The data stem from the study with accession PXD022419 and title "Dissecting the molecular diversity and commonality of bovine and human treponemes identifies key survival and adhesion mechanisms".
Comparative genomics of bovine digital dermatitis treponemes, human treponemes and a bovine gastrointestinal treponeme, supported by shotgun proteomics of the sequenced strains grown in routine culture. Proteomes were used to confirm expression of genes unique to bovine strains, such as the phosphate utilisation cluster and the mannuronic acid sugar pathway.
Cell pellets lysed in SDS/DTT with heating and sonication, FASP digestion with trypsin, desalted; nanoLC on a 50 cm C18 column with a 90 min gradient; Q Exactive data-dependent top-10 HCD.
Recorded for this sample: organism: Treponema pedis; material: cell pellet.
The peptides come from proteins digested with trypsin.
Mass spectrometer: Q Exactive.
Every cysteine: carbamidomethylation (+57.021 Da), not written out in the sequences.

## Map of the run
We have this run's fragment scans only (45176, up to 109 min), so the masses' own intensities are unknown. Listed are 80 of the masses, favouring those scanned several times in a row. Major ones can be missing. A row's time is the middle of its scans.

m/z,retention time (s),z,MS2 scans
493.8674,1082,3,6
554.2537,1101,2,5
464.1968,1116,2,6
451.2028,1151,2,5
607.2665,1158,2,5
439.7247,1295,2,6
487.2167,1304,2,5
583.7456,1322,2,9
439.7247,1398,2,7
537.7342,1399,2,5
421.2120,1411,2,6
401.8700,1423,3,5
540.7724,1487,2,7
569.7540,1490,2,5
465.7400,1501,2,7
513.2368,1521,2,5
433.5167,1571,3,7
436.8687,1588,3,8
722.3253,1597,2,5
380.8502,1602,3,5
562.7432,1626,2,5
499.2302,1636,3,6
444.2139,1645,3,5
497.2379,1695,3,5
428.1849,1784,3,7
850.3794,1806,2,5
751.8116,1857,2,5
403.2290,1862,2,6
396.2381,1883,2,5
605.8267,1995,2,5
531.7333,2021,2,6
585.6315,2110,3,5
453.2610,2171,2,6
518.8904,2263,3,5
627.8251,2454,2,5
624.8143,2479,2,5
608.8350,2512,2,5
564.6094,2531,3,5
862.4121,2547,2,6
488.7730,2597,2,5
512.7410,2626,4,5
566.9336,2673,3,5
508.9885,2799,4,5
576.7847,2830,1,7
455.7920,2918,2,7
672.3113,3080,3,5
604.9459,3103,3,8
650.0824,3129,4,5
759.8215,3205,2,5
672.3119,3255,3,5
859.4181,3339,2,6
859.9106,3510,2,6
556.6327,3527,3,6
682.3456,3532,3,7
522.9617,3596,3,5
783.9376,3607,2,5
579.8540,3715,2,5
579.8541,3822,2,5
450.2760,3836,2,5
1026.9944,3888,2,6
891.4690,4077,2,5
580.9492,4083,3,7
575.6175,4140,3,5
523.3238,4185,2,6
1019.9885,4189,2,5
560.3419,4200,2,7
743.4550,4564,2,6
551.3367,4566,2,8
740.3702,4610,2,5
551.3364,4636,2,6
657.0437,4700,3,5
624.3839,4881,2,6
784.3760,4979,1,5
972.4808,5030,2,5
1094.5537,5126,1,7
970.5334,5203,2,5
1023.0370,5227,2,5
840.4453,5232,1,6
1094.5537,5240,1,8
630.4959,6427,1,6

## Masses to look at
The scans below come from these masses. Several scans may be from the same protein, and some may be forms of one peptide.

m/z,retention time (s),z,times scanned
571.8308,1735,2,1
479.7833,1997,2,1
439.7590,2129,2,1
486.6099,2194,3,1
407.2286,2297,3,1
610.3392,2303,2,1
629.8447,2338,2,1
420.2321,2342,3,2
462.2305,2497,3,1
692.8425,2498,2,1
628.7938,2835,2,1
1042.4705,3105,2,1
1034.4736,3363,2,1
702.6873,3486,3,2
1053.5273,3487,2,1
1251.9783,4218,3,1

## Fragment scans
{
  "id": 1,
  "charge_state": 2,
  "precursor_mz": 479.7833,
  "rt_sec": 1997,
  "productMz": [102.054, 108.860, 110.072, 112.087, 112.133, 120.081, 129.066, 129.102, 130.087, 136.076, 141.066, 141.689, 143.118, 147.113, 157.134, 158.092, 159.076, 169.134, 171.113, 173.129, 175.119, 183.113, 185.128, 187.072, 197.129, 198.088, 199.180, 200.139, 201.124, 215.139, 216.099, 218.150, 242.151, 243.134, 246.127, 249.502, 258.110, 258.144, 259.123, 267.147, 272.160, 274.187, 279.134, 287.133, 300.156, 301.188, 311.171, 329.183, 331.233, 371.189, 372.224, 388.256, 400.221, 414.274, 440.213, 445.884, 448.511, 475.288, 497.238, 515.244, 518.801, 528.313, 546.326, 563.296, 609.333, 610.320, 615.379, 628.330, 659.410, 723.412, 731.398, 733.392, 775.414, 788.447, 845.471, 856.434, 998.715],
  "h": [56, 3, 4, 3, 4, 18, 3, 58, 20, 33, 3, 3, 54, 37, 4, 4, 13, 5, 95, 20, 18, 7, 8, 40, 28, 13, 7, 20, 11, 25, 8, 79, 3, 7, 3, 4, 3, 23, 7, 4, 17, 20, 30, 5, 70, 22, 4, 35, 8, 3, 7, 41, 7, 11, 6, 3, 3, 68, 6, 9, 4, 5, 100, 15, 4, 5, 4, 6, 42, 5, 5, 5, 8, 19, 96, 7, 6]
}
Peptide candidates: {"LGEIASGIAK": 0.99}
From: M20/M25/M40 family peptidase (TPE_0674, S5ZST7, Treponema pedis)
Assigned peaks: immonium E (102.054), y1-H2O (129.102), y1-NH3 (130.087), internal AS-H2O (141.066), a2 (143.118), y1 (147.113), internal IA-CO (157.134), internal AS (159.076), b2 (171.113), internal IA (185.128), internal GE (187.072), internal ASG-H2O (198.088), y2-H2O (200.139), y2-NH3 (201.124), internal EI-CO (215.139), internal ASG (216.099), y2 (218.150), internal GIA (242.151), internal EI (243.134), internal SGI (258.144), a3 (272.160), b3 (300.156), internal IASG (329.183), y3 (331.233), y4 (388.256), y5 (475.288), y6-H2O (528.313), y6 (546.326), b7-H2O (610.320), b7 (628.330), y7 (659.410), y8 (788.447), y9 (845.471)

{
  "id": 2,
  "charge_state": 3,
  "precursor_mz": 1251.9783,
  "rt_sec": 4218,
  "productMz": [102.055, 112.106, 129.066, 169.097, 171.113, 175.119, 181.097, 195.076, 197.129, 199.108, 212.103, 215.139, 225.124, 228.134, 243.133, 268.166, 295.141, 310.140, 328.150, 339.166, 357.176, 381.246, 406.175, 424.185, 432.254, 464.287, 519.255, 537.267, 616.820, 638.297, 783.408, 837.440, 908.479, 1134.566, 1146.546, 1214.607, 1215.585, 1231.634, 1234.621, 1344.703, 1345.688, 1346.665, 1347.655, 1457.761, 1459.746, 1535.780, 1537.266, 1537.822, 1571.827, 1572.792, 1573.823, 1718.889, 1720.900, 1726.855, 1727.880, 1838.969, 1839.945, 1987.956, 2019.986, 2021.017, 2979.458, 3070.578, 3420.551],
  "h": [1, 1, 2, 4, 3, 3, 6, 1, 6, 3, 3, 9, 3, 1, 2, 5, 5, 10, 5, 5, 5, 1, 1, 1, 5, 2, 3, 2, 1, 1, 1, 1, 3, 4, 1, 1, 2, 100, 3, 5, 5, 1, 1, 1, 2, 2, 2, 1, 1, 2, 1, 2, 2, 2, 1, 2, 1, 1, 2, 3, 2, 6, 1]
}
Peptide candidates: {"EINPTEPAVITVGQFHSGSAFNIIPPEAYLEGTVR": 0.90}
From: M20/M25/M40 family peptidase (TPE_0674, S5ZST7, Treponema pedis)
Assigned peaks: a1 (102.055), internal PA (169.097), internal AV (171.113), y1 (175.119), internal PT-H2O (181.097), internal PT (199.108), internal NP (212.103), a2 (215.139), b2-H2O (225.124), internal IN (228.134), b2 (243.133), internal PAV (268.166), internal PTE-H2O (310.140), internal PTE (328.150), b3-H2O (339.166), b3 (357.176), internal PAVI (381.246), y4 (432.254), y9(2+) (519.255), b5-H2O (537.267), y7 (837.440), y8 (908.479), y10 (1134.566), y11-NH3 (1214.607), y11 (1231.634), y12 (1344.703), y25(2+) (1345.688), y13 (1457.761), y29(2+) (1535.780), y14 (1571.827), y15 (1718.889), y19 (2021.017), y29 (3070.578)

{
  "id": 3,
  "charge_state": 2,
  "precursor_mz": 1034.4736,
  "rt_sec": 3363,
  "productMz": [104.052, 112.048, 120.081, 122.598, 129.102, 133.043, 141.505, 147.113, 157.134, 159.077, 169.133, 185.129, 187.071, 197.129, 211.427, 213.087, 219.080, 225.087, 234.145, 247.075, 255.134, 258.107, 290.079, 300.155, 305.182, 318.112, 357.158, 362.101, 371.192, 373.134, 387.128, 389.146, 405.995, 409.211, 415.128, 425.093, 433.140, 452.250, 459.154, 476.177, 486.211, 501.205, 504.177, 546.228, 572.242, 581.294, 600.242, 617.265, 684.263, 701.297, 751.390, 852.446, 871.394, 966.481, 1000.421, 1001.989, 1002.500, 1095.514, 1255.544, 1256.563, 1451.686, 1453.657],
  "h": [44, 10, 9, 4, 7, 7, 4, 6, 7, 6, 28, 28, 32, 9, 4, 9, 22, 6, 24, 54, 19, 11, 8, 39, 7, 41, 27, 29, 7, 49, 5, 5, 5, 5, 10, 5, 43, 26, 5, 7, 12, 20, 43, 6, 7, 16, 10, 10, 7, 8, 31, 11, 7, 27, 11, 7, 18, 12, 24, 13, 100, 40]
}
Peptide candidates: {"ADMDALPVCENTGLEFASK": 0.99}
From: M20/M25/M40 family peptidase (TPE_0674, S5ZST7, Treponema pedis)
Assigned peaks: immonium M (104.052), immonium F (120.081), y1-H2O (129.102), immonium C(cam) (133.043), y1 (147.113), internal AL-CO (157.134), a2 (159.077), internal PV-CO (169.133), internal AL (185.129), b2 (187.071), internal PV (197.129), internal DM-CO (219.080), y2 (234.145), internal DM (247.075), internal CE (290.079), internal DAL (300.155), y3 (305.182), b3 (318.112), internal PVC (357.158), internal DMD (362.101), internal VCE (389.146), b4-H2O (415.128), b4 (433.140), y4 (452.250), b5 (504.177), y5 (581.294), internal PVCEN (600.242), b6 (617.265), internal PVCENT (701.297), y7 (751.390), y8 (852.446), y9 (966.481), y13 (1451.686)

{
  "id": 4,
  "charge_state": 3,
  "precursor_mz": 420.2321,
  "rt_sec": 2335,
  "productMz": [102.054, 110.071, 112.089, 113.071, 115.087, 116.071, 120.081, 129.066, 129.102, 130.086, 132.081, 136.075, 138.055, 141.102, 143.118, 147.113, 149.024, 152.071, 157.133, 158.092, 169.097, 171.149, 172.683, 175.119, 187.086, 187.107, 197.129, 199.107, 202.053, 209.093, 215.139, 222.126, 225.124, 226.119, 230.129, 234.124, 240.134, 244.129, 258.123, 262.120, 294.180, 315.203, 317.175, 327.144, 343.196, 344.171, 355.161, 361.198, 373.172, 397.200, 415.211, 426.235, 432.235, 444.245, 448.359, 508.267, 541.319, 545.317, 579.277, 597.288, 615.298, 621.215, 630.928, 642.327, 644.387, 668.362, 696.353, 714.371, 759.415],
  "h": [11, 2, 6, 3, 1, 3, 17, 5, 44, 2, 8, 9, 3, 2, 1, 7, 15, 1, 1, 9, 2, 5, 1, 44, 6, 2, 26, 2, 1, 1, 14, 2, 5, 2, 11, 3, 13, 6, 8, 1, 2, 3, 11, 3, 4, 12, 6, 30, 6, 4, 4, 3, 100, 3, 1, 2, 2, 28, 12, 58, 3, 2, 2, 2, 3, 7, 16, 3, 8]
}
Peptide candidates: {"EIEKDVIAWR": 0.99}
From: M20/M25/M40 family peptidase (TPE_0674, S5ZST7, Treponema pedis)
Assigned peaks: a1 (102.054), y1-NH3 (158.092), y1 (175.119), a2 (215.139), b2-H2O (225.124), internal AW-CO (230.129), internal KD (244.129), internal AW (258.123), internal KDV (343.196), y2-NH3 (344.171), internal EKD-H2O (355.161), y2 (361.198), internal EKD (373.172), y3-NH3 (415.211), y3 (432.235), y4 (545.317), b5-H2O (597.288), b5 (615.298), y5 (644.387), b6-H2O (696.353), b6 (714.371), y6 (759.415)

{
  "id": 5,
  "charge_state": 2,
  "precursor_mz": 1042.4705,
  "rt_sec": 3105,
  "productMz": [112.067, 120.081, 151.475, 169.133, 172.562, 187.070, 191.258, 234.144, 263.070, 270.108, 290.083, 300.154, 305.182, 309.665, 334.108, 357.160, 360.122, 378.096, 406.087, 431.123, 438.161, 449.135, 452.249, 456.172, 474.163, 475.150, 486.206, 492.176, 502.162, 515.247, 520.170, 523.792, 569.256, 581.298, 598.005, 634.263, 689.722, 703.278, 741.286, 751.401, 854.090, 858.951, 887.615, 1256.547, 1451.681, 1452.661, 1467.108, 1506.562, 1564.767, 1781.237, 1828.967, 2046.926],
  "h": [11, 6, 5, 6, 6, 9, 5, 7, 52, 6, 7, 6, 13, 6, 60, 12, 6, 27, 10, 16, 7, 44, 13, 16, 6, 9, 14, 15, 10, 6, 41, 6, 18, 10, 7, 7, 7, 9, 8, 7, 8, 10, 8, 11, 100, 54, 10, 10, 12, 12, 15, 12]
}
Compared with scan 3, the neutral mass is about 15.99 Da heavier. Shared peaks include that scan's b2, y2, y3, y4, y5, y7 and y13. Shifted by that mass: scan 3's b3 to 334.108, b4 to 449.135, b5 to 520.170.
Peptide candidates: {"ADM(+15.99)DALPVCENTGLEFASK": 0.99}
From: M20/M25/M40 family peptidase (TPE_0674, S5ZST7, Treponema pedis)
Assigned peaks: immonium F (120.081), b2 (187.070), y2 (234.144), internal DM(+15.99) (263.070), b3-CH4SO (270.108), internal CE (290.083), internal DAL (300.154), y3 (305.182), b3 (334.108), internal PVC (357.160), internal DM(+15.99)D (378.096), b4-H2O (431.123), b4 (449.135), y4 (452.249), b5-CH4SO (456.172), a5 (492.176), b5-H2O (502.162), b5 (520.170), b6-CH4SO (569.256), y5 (581.298), y7 (751.401), y13 (1451.681), y14 (1564.767)

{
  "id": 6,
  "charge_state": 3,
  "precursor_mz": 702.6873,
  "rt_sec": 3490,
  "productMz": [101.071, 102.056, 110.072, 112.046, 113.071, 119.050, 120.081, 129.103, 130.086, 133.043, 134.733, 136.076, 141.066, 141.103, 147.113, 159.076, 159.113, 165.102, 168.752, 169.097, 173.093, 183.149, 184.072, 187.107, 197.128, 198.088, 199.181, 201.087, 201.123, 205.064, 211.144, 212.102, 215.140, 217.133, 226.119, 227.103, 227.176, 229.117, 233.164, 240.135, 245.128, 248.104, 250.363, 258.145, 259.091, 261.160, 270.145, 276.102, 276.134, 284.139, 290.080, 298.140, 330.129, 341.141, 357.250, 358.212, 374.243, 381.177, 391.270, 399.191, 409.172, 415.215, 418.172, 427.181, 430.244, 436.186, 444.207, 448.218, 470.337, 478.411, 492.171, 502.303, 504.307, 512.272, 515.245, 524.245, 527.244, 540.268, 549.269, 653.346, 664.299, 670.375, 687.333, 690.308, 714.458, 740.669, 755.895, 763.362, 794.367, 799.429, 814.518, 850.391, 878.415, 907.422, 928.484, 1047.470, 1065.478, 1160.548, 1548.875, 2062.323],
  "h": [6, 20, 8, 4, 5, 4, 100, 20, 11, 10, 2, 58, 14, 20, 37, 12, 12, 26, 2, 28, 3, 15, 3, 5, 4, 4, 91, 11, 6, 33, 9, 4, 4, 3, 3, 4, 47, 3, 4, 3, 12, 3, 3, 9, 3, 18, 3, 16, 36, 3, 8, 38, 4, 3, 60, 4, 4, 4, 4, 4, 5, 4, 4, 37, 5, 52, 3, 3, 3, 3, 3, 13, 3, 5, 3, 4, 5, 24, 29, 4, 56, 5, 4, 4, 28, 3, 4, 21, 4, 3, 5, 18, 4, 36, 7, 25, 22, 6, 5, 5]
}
Peptide candidates: {"LIFQPAEELGTGSVDICEK": 0.99}
From: M20/M25/M40 family peptidase (TPE_0674, S5ZST7, Treponema pedis)
Assigned peaks: immonium Q (101.071), immonium E (102.056), immonium F (120.081), y1-H2O (129.103), y1-NH3 (130.086), immonium C(cam) (133.043), internal GT-H2O (141.066), internal PA-CO (141.103), y1 (147.113), internal GT (159.076), internal SV-CO (159.113), internal PA (169.097), internal AE-CO (173.093), internal SV (187.107), a2 (199.181), internal AE (201.087), internal DI-CO (201.123), internal QP (226.119), b2 (227.176), internal DI (229.117), internal IF-CO (233.164), y2-H2O (258.145), internal EE (259.091), internal IF (261.160), internal FQ (276.134), internal CE (290.080), internal PAE (298.140), internal AEE (330.129), b3 (374.243), y3-H2O (418.172), internal PAEE (427.181), y3 (436.186), b4 (502.303), y10-H2O(2+) (524.245), internal PAEEL (540.268), y4 (549.269), y5 (664.299), y6 (763.362), y15-NH3(2+) (794.367), b7 (799.429), y7 (850.391), y8 (907.422), b8 (928.484), y10-H2O (1047.470), y10 (1065.478), y11-H2O (1160.548)
Likely also present: M(+15.99)GATDVVPFIPIK, 2+, precursor 702.38. Ions: b2 (205.064), b3 (276.102), y3 (357.250), y4 (470.337), b7 (690.308), y6 (714.458)

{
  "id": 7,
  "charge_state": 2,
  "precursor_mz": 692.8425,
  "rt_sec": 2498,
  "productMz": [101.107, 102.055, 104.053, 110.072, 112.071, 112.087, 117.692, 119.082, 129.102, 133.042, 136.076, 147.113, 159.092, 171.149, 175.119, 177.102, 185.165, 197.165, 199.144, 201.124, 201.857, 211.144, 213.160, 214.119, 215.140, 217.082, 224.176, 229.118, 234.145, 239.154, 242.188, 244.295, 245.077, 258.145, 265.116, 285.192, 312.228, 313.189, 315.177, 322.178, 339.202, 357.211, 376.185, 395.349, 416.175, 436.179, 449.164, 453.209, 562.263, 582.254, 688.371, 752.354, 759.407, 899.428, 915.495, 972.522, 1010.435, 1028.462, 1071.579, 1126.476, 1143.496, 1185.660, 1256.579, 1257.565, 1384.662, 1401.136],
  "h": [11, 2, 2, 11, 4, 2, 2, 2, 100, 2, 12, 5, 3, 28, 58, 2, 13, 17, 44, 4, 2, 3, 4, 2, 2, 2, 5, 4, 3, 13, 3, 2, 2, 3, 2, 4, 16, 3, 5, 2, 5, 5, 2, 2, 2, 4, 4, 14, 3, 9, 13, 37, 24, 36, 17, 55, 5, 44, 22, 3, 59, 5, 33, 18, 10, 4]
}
Peptide candidates: {"KLDEFGIEYDR": 0.99}
From: M20/M25/M40 family peptidase (TPE_0674, S5ZST7, Treponema pedis)
Assigned peaks: a1 (101.107), immonium E (102.055), immonium R-NH3 (112.087), immonium Y (136.076), y1 (175.119), internal LD-CO (201.124), internal DE-CO (217.082), b2-H2O (224.176), internal LD (229.118), b2 (242.188), internal DE (245.077), b3-H2O (339.202), b3 (357.211), y3-NH3 (436.179), internal DEFG (449.164), y3 (453.209), y4 (582.254), y6 (752.354), y7 (899.428), y8 (1028.462), y9-NH3 (1126.476), y9 (1143.496), y10 (1256.579)
Likely also present: VVIVGGVAGGASVAAR, 2+, precursor 691.91. Ions: b2 (199.144), b3 (312.228), y8 (688.371), y9 (759.407), y11 (915.495), y12 (972.522)

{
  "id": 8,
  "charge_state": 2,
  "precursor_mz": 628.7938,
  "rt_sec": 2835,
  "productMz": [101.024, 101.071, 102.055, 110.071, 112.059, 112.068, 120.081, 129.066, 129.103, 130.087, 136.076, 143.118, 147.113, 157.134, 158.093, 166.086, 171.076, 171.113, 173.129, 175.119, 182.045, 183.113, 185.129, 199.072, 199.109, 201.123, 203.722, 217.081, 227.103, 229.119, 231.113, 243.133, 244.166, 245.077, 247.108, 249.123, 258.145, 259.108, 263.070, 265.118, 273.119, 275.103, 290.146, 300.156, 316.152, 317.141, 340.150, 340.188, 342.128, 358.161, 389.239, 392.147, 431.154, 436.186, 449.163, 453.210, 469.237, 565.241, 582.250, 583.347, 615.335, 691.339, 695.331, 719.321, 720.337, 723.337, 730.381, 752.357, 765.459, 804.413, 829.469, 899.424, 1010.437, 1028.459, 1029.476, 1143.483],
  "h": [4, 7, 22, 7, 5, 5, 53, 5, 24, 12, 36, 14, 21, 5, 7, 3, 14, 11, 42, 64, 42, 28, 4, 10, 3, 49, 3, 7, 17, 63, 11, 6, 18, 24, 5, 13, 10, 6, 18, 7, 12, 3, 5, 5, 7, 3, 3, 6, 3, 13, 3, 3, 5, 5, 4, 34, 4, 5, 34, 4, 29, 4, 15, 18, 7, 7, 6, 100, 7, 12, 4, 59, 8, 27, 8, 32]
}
Against scan 7, this peptide measures about 128.10 Da lighter. Shared peaks include that scan's y1, y3, y4, y6, y7, y8 and y9. Moved by the same mass: that scan's b3 to 229.119 (b2 here).
Peptide candidates: {"LDEFGIEYDR": 0.99}
From: M20/M25/M40 family peptidase (TPE_0674, S5ZST7, Treponema pedis)
Assigned peaks: immonium E (102.055), immonium F (120.081), immonium Y (136.076), internal GI-CO (143.118), y1-NH3 (158.093), internal GI (171.113), y1 (175.119), a2 (201.123), internal DE-CO (217.081), b2 (229.119), internal IE (243.133), internal DE (245.077), y2-NH3 (273.119), y2 (290.146), internal GIE (300.156), b3-H2O (340.150), b3 (358.161), internal DEF (392.147), y3-NH3 (436.186), internal DEFG (449.163), y3 (453.210), y4 (582.250), y5 (695.331), y6 (752.357), y7 (899.424), y8 (1028.459), y9 (1143.483)

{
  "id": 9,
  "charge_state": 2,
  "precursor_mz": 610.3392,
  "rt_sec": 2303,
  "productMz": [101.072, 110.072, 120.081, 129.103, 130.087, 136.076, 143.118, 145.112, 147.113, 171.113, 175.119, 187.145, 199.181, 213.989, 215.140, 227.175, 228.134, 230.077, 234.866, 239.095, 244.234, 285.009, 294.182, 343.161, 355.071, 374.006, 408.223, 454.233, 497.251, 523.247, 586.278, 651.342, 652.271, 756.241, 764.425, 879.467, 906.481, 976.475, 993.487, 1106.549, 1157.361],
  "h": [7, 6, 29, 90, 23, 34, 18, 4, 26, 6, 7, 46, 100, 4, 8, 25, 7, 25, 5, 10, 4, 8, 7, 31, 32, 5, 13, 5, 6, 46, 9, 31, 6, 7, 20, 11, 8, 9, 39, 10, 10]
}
Peptide candidates: {"LLNDLKDNFK": 0.99}
From: M20/M25/M40 family peptidase (TPE_0674, S5ZST7, Treponema pedis)
Assigned peaks: immonium F (120.081), y1-H2O (129.103), y1-NH3 (130.087), y1 (147.113), a2 (199.181), b2 (227.175), internal LN (228.134), internal ND (230.077), y2 (294.182), internal LND (343.161), y3 (408.223), y8(2+) (497.251), y4 (523.247), y5 (651.342), y6 (764.425), y7 (879.467), y8-NH3 (976.475), y8 (993.487)

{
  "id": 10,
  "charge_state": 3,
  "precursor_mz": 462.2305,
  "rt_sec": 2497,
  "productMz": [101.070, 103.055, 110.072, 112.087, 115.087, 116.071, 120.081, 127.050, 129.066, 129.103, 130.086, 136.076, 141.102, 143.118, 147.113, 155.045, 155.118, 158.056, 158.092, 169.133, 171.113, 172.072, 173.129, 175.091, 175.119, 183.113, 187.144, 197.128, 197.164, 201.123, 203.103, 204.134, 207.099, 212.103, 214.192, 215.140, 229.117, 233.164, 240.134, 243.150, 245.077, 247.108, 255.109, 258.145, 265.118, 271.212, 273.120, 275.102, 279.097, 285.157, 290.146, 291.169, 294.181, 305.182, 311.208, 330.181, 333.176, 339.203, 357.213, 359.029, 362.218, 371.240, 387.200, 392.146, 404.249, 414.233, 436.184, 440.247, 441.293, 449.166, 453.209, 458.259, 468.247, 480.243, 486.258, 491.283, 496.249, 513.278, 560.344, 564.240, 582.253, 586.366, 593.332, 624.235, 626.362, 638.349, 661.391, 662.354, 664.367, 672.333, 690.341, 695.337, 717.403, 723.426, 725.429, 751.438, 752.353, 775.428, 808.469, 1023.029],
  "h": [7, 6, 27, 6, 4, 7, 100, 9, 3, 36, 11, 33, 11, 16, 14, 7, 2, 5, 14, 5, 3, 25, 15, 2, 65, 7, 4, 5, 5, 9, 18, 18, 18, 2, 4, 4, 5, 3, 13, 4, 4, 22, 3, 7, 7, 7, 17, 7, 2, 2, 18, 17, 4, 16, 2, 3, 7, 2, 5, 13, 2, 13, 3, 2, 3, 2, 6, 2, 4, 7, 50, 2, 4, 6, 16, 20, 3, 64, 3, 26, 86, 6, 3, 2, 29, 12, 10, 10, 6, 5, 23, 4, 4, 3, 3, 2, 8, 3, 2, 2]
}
The same neutral mass as scan 7, at another charge and at about the same time. The peaks in common include that scan's b3, y1, y3, y4 and y6.
Peptide candidates: {"KLDEFGIEYDR": 0.99}
From: M20/M25/M40 family peptidase (TPE_0674, S5ZST7, Treponema pedis)
Assigned peaks: immonium R-NH3 (112.087), immonium F (120.081), immonium Y (136.076), internal GI-CO (143.118), y1-NH3 (158.092), internal GI (171.113), y1 (175.119), internal LD-CO (201.123), a2 (214.192), internal LD (229.117), internal DE (245.077), y2-NH3 (273.120), internal YD (279.097), y2 (290.146), b3-H2O (339.203), b3 (357.213), internal DEF (392.146), y3-NH3 (436.184), internal DEFG (449.166), y3 (453.209), a4 (458.259), b4-H2O (468.247), b4 (486.258), y4-H2O (564.240), y4 (582.253), a6 (662.354), b6-H2O (672.333), b6 (690.341), y5 (695.337), y6 (752.353)
Likely also present: RAGIDLVTVGVTGK, 3+, precursor 462.61. Ions: y1 (147.113), y2 (204.134), y3 (305.182), y4 (404.249), b5 (513.278), y6 (560.344), b6 (626.362), y7 (661.391), b7 (725.429)

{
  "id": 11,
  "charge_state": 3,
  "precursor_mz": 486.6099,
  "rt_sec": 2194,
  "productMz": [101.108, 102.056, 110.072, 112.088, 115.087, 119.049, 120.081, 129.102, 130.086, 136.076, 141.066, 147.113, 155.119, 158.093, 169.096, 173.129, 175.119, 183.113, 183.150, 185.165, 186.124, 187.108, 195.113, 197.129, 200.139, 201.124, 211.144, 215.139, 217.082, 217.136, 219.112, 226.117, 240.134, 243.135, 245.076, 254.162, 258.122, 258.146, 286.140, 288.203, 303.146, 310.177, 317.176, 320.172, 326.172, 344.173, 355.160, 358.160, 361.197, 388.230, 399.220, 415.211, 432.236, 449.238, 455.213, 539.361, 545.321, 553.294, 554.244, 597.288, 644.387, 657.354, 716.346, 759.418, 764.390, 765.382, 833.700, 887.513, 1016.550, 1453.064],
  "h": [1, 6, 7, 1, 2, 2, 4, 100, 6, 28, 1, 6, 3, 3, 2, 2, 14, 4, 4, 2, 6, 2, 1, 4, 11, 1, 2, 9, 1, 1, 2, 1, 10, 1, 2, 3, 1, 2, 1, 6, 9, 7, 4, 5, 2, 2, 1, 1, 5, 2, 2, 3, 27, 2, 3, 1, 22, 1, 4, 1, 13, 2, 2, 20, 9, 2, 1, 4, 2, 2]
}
Compared with scan 4, the neutral mass is about 199.13 Da heavier. The peaks in common include scan 4's y1, y2, y3, y4, y5 and y6.
Peptide candidates: {"AKEIEKDVIAWR": 0.98}
From: M20/M25/M40 family peptidase (TPE_0674, S5ZST7, Treponema pedis)
Assigned peaks: immonium K (101.108), immonium E (102.056), immonium R-NH3 (112.088), y1-NH3 (158.093), y1 (175.119), b2-NH3 (183.113), b2 (200.139), y2-NH3 (344.173), y2 (361.197), y3-NH3 (415.211), y3 (432.236), y4 (545.321), b5-H2O (553.294), y5 (644.387), y6 (759.418), y7 (887.513), y8 (1016.550)

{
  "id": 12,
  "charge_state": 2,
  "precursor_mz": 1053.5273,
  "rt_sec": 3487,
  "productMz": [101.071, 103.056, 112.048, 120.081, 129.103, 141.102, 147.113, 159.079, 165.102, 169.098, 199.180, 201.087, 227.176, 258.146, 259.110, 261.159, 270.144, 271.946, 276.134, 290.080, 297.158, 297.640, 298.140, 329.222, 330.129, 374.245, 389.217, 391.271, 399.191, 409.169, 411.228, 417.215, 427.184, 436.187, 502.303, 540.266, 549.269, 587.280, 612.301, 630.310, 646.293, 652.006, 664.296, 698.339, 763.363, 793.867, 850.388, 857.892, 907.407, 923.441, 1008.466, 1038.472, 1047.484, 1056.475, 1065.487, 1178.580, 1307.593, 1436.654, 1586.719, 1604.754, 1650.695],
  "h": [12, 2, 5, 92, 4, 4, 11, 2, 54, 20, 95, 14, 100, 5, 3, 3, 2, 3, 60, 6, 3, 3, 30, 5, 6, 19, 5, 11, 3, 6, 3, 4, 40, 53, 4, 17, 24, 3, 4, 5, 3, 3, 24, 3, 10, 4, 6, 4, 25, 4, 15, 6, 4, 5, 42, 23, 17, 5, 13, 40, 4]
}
Same neutral mass as scan 6, at another charge and at about the same time. Shared peaks include scan 6's y1, y3, y4, y5, y6, y7, y8 and y10.
Peptide candidates: {"LIFQPAEELGTGSVDICEK": 0.99}
From: M20/M25/M40 family peptidase (TPE_0674, S5ZST7, Treponema pedis)
Assigned peaks: immonium Q (101.071), immonium F (120.081), y1-H2O (129.103), internal PA-CO (141.102), y1 (147.113), internal PA (169.098), a2 (199.180), internal AE (201.087), b2 (227.176), y2-H2O (258.146), internal IF (261.159), internal FQ (276.134), internal CE (290.080), internal QPA (297.158), internal PAE (298.140), internal AEE (330.129), b3 (374.245), internal IFQ (389.217), internal PAEE (427.184), y3 (436.187), b4 (502.303), internal PAEEL (540.266), y4 (549.269), y5-H2O (646.293), y5 (664.296), y6 (763.363), y15-H2O(2+) (793.867), y7 (850.388), y16-H2O(2+) (857.892), y8 (907.407), y9 (1008.466), y10-H2O (1047.484), y10 (1065.487), y11 (1178.580), y13 (1436.654), y15-H2O (1586.719), y15 (1604.754)

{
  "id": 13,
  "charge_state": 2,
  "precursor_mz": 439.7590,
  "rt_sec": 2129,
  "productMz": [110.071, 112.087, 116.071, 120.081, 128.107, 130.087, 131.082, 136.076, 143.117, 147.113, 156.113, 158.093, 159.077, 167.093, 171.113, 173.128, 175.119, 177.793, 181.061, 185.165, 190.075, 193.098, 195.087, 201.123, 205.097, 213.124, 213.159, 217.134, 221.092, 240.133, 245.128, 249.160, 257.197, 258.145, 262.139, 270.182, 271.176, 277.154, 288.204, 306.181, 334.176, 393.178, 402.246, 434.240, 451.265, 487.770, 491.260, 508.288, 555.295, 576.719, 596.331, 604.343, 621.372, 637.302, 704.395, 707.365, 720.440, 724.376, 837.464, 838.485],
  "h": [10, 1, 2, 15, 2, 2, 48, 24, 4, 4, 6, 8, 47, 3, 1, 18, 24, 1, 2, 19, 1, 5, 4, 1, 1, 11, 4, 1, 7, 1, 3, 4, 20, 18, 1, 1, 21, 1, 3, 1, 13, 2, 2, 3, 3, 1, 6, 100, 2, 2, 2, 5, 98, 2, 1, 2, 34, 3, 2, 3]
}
Peptide candidates: {"SAVIGYIR": 0.99}
From: M20/M25/M40 family peptidase (TPE_0674, S5ZST7, Treponema pedis)
Assigned peaks: immonium R-NH3 (112.087), a2 (131.082), immonium Y (136.076), internal AV-CO (143.117), y1-NH3 (158.093), b2 (159.077), internal AV (171.113), y1 (175.119), internal VI-CO (185.165), internal GY-CO (193.098), internal VI (213.159), internal GY (221.092), b3-H2O (240.133), internal YI-CO (249.160), b3 (258.145), internal VIG (270.182), y2-NH3 (271.176), internal YI (277.154), y2 (288.204), internal IGY (334.176), y3-NH3 (434.240), y3 (451.265), y4-NH3 (491.260), y4 (508.288), y5-NH3 (604.343), y5 (621.372), b7 (704.395), y6 (720.440)

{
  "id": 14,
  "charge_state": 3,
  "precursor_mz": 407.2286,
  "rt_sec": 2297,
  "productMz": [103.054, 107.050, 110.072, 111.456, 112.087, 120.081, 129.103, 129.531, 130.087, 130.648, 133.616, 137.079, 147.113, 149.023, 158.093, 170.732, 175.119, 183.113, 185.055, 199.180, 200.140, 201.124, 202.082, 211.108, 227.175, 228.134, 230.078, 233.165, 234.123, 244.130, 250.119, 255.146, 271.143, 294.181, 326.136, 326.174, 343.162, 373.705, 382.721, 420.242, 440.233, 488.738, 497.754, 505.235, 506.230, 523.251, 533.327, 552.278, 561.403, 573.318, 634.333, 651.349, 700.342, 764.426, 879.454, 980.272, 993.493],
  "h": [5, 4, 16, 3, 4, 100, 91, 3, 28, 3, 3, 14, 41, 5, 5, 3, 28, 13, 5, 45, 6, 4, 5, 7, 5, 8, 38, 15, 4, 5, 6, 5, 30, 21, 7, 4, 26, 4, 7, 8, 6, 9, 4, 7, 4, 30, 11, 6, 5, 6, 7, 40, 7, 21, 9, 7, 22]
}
Same neutral mass as scan 9, in a different charge state and at about the same time. The peaks in common include that scan's b2, y1, y2, y4, y5, y6, y7 and y8.
Peptide candidates: {"LLNDLKDNFK": 0.99}
From: M20/M25/M40 family peptidase (TPE_0674, S5ZST7, Treponema pedis)
Assigned peaks: immonium F (120.081), y1-H2O (129.103), y1-NH3 (130.087), y1 (147.113), a2 (199.180), internal LN-CO (200.140), internal ND-CO (202.082), b2 (227.175), internal LN (228.134), internal ND (230.078), internal KD (244.130), y2 (294.181), y5(2+) (326.174), internal LND (343.162), y6(2+) (382.721), y7(2+) (440.233), y8-NH3(2+) (488.738), y4-H2O (505.235), y4-NH3 (506.230), y4 (523.251), y5 (651.349), y6 (764.426), y7 (879.454), y8 (993.493)

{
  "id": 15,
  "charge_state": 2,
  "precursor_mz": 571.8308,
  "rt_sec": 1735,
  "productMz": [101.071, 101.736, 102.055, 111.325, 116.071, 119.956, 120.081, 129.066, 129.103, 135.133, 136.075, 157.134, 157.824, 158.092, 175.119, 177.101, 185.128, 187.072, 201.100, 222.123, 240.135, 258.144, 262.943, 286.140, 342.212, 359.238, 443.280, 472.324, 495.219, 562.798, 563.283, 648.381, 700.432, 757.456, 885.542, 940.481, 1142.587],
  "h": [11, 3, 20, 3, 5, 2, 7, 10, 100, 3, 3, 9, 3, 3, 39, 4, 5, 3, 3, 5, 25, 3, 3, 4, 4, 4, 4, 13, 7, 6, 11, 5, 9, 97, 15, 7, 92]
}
Peptide candidates: {"GAEKGEVIALR": 0.99}
From: M20/M25/M40 family peptidase (TPE_0674, S5ZST7, Treponema pedis)
Assigned peaks: a2 (101.071), immonium E (102.055), b2 (129.066), y1-NH3 (158.092), y1 (175.119), internal GEV (286.140), y3-NH3 (342.212), y3 (359.238), y8(2+) (443.280), y4 (472.324), y6 (700.432), y7 (757.456), y8 (885.542)

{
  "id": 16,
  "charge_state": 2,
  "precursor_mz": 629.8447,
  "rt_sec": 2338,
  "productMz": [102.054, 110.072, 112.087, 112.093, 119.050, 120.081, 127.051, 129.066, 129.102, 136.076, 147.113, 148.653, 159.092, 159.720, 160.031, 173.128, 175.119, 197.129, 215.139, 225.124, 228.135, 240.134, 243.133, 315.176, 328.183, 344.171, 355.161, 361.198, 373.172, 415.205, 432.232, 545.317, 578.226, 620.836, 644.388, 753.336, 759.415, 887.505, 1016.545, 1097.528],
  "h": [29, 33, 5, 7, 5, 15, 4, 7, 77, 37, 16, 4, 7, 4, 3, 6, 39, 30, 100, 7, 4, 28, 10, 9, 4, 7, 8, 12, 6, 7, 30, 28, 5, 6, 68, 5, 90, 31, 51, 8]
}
The same neutral mass as scan 4, at another charge and at about the same time. The peaks in common include scan 4's y1, y2, y3, y4, y5 and y6.
Peptide candidates: {"EIEKDVIAWR": 0.99}
From: M20/M25/M40 family peptidase (TPE_0674, S5ZST7, Treponema pedis)
Assigned peaks: a1 (102.054), immonium R-NH3 (112.087), immonium W (159.092), y1 (175.119), a2 (215.139), b2-H2O (225.124), b2 (243.133), internal DVI (328.183), y2-NH3 (344.171), internal EKD-H2O (355.161), y2 (361.198), internal EKD (373.172), y3-NH3 (415.205), y3 (432.232), y4 (545.317), p-H2O(2+) (620.836), y5 (644.388), y6 (759.415), y7 (887.505), y8 (1016.545)

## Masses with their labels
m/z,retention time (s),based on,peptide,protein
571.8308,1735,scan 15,GAEKGEVIALR,M20/M25/M40 family peptidase (S5ZST7)
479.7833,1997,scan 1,LGEIASGIAK,M20/M25/M40 family peptidase (S5ZST7)
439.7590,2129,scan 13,SAVIGYIR,M20/M25/M40 family peptidase (S5ZST7)
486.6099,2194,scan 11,AKEIEKDVIAWR,M20/M25/M40 family peptidase (S5ZST7)
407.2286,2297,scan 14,LLNDLKDNFK,M20/M25/M40 family peptidase (S5ZST7)
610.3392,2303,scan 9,LLNDLKDNFK,M20/M25/M40 family peptidase (S5ZST7)
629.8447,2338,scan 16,EIEKDVIAWR,M20/M25/M40 family peptidase (S5ZST7)
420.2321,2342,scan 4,EIEKDVIAWR,M20/M25/M40 family peptidase (S5ZST7)
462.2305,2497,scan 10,KLDEFGIEYDR,M20/M25/M40 family peptidase (S5ZST7)
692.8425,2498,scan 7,KLDEFGIEYDR,M20/M25/M40 family peptidase (S5ZST7)
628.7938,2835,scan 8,LDEFGIEYDR,M20/M25/M40 family peptidase (S5ZST7)
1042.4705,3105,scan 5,ADM(+15.99)DALPVCENTGLEFASK,M20/M25/M40 family peptidase (S5ZST7)
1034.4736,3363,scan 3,ADMDALPVCENTGLEFASK,M20/M25/M40 family peptidase (S5ZST7)
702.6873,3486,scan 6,LIFQPAEELGTGSVDICEK,M20/M25/M40 family peptidase (S5ZST7)
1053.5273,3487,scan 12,LIFQPAEELGTGSVDICEK,M20/M25/M40 family peptidase (S5ZST7)
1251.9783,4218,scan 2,EINPTEPAVITVGQFHSGSAFNIIPPEAYLEGTVR,M20/M25/M40 family peptidase (S5ZST7)

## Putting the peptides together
- Scans 1, 2, 3, 4, 5, 6, 7, 8, 9, 10, 11, 12, 13, 14, 15 and 16: 11 peptides of M20/M25/M40 family peptidase (TPE_0674, S5ZST7, Treponema pedis). These scans cover residues 7-18, 41-51, 56-93, 115-124, 129-147, 225-259 and 273-282 of its 390 residues.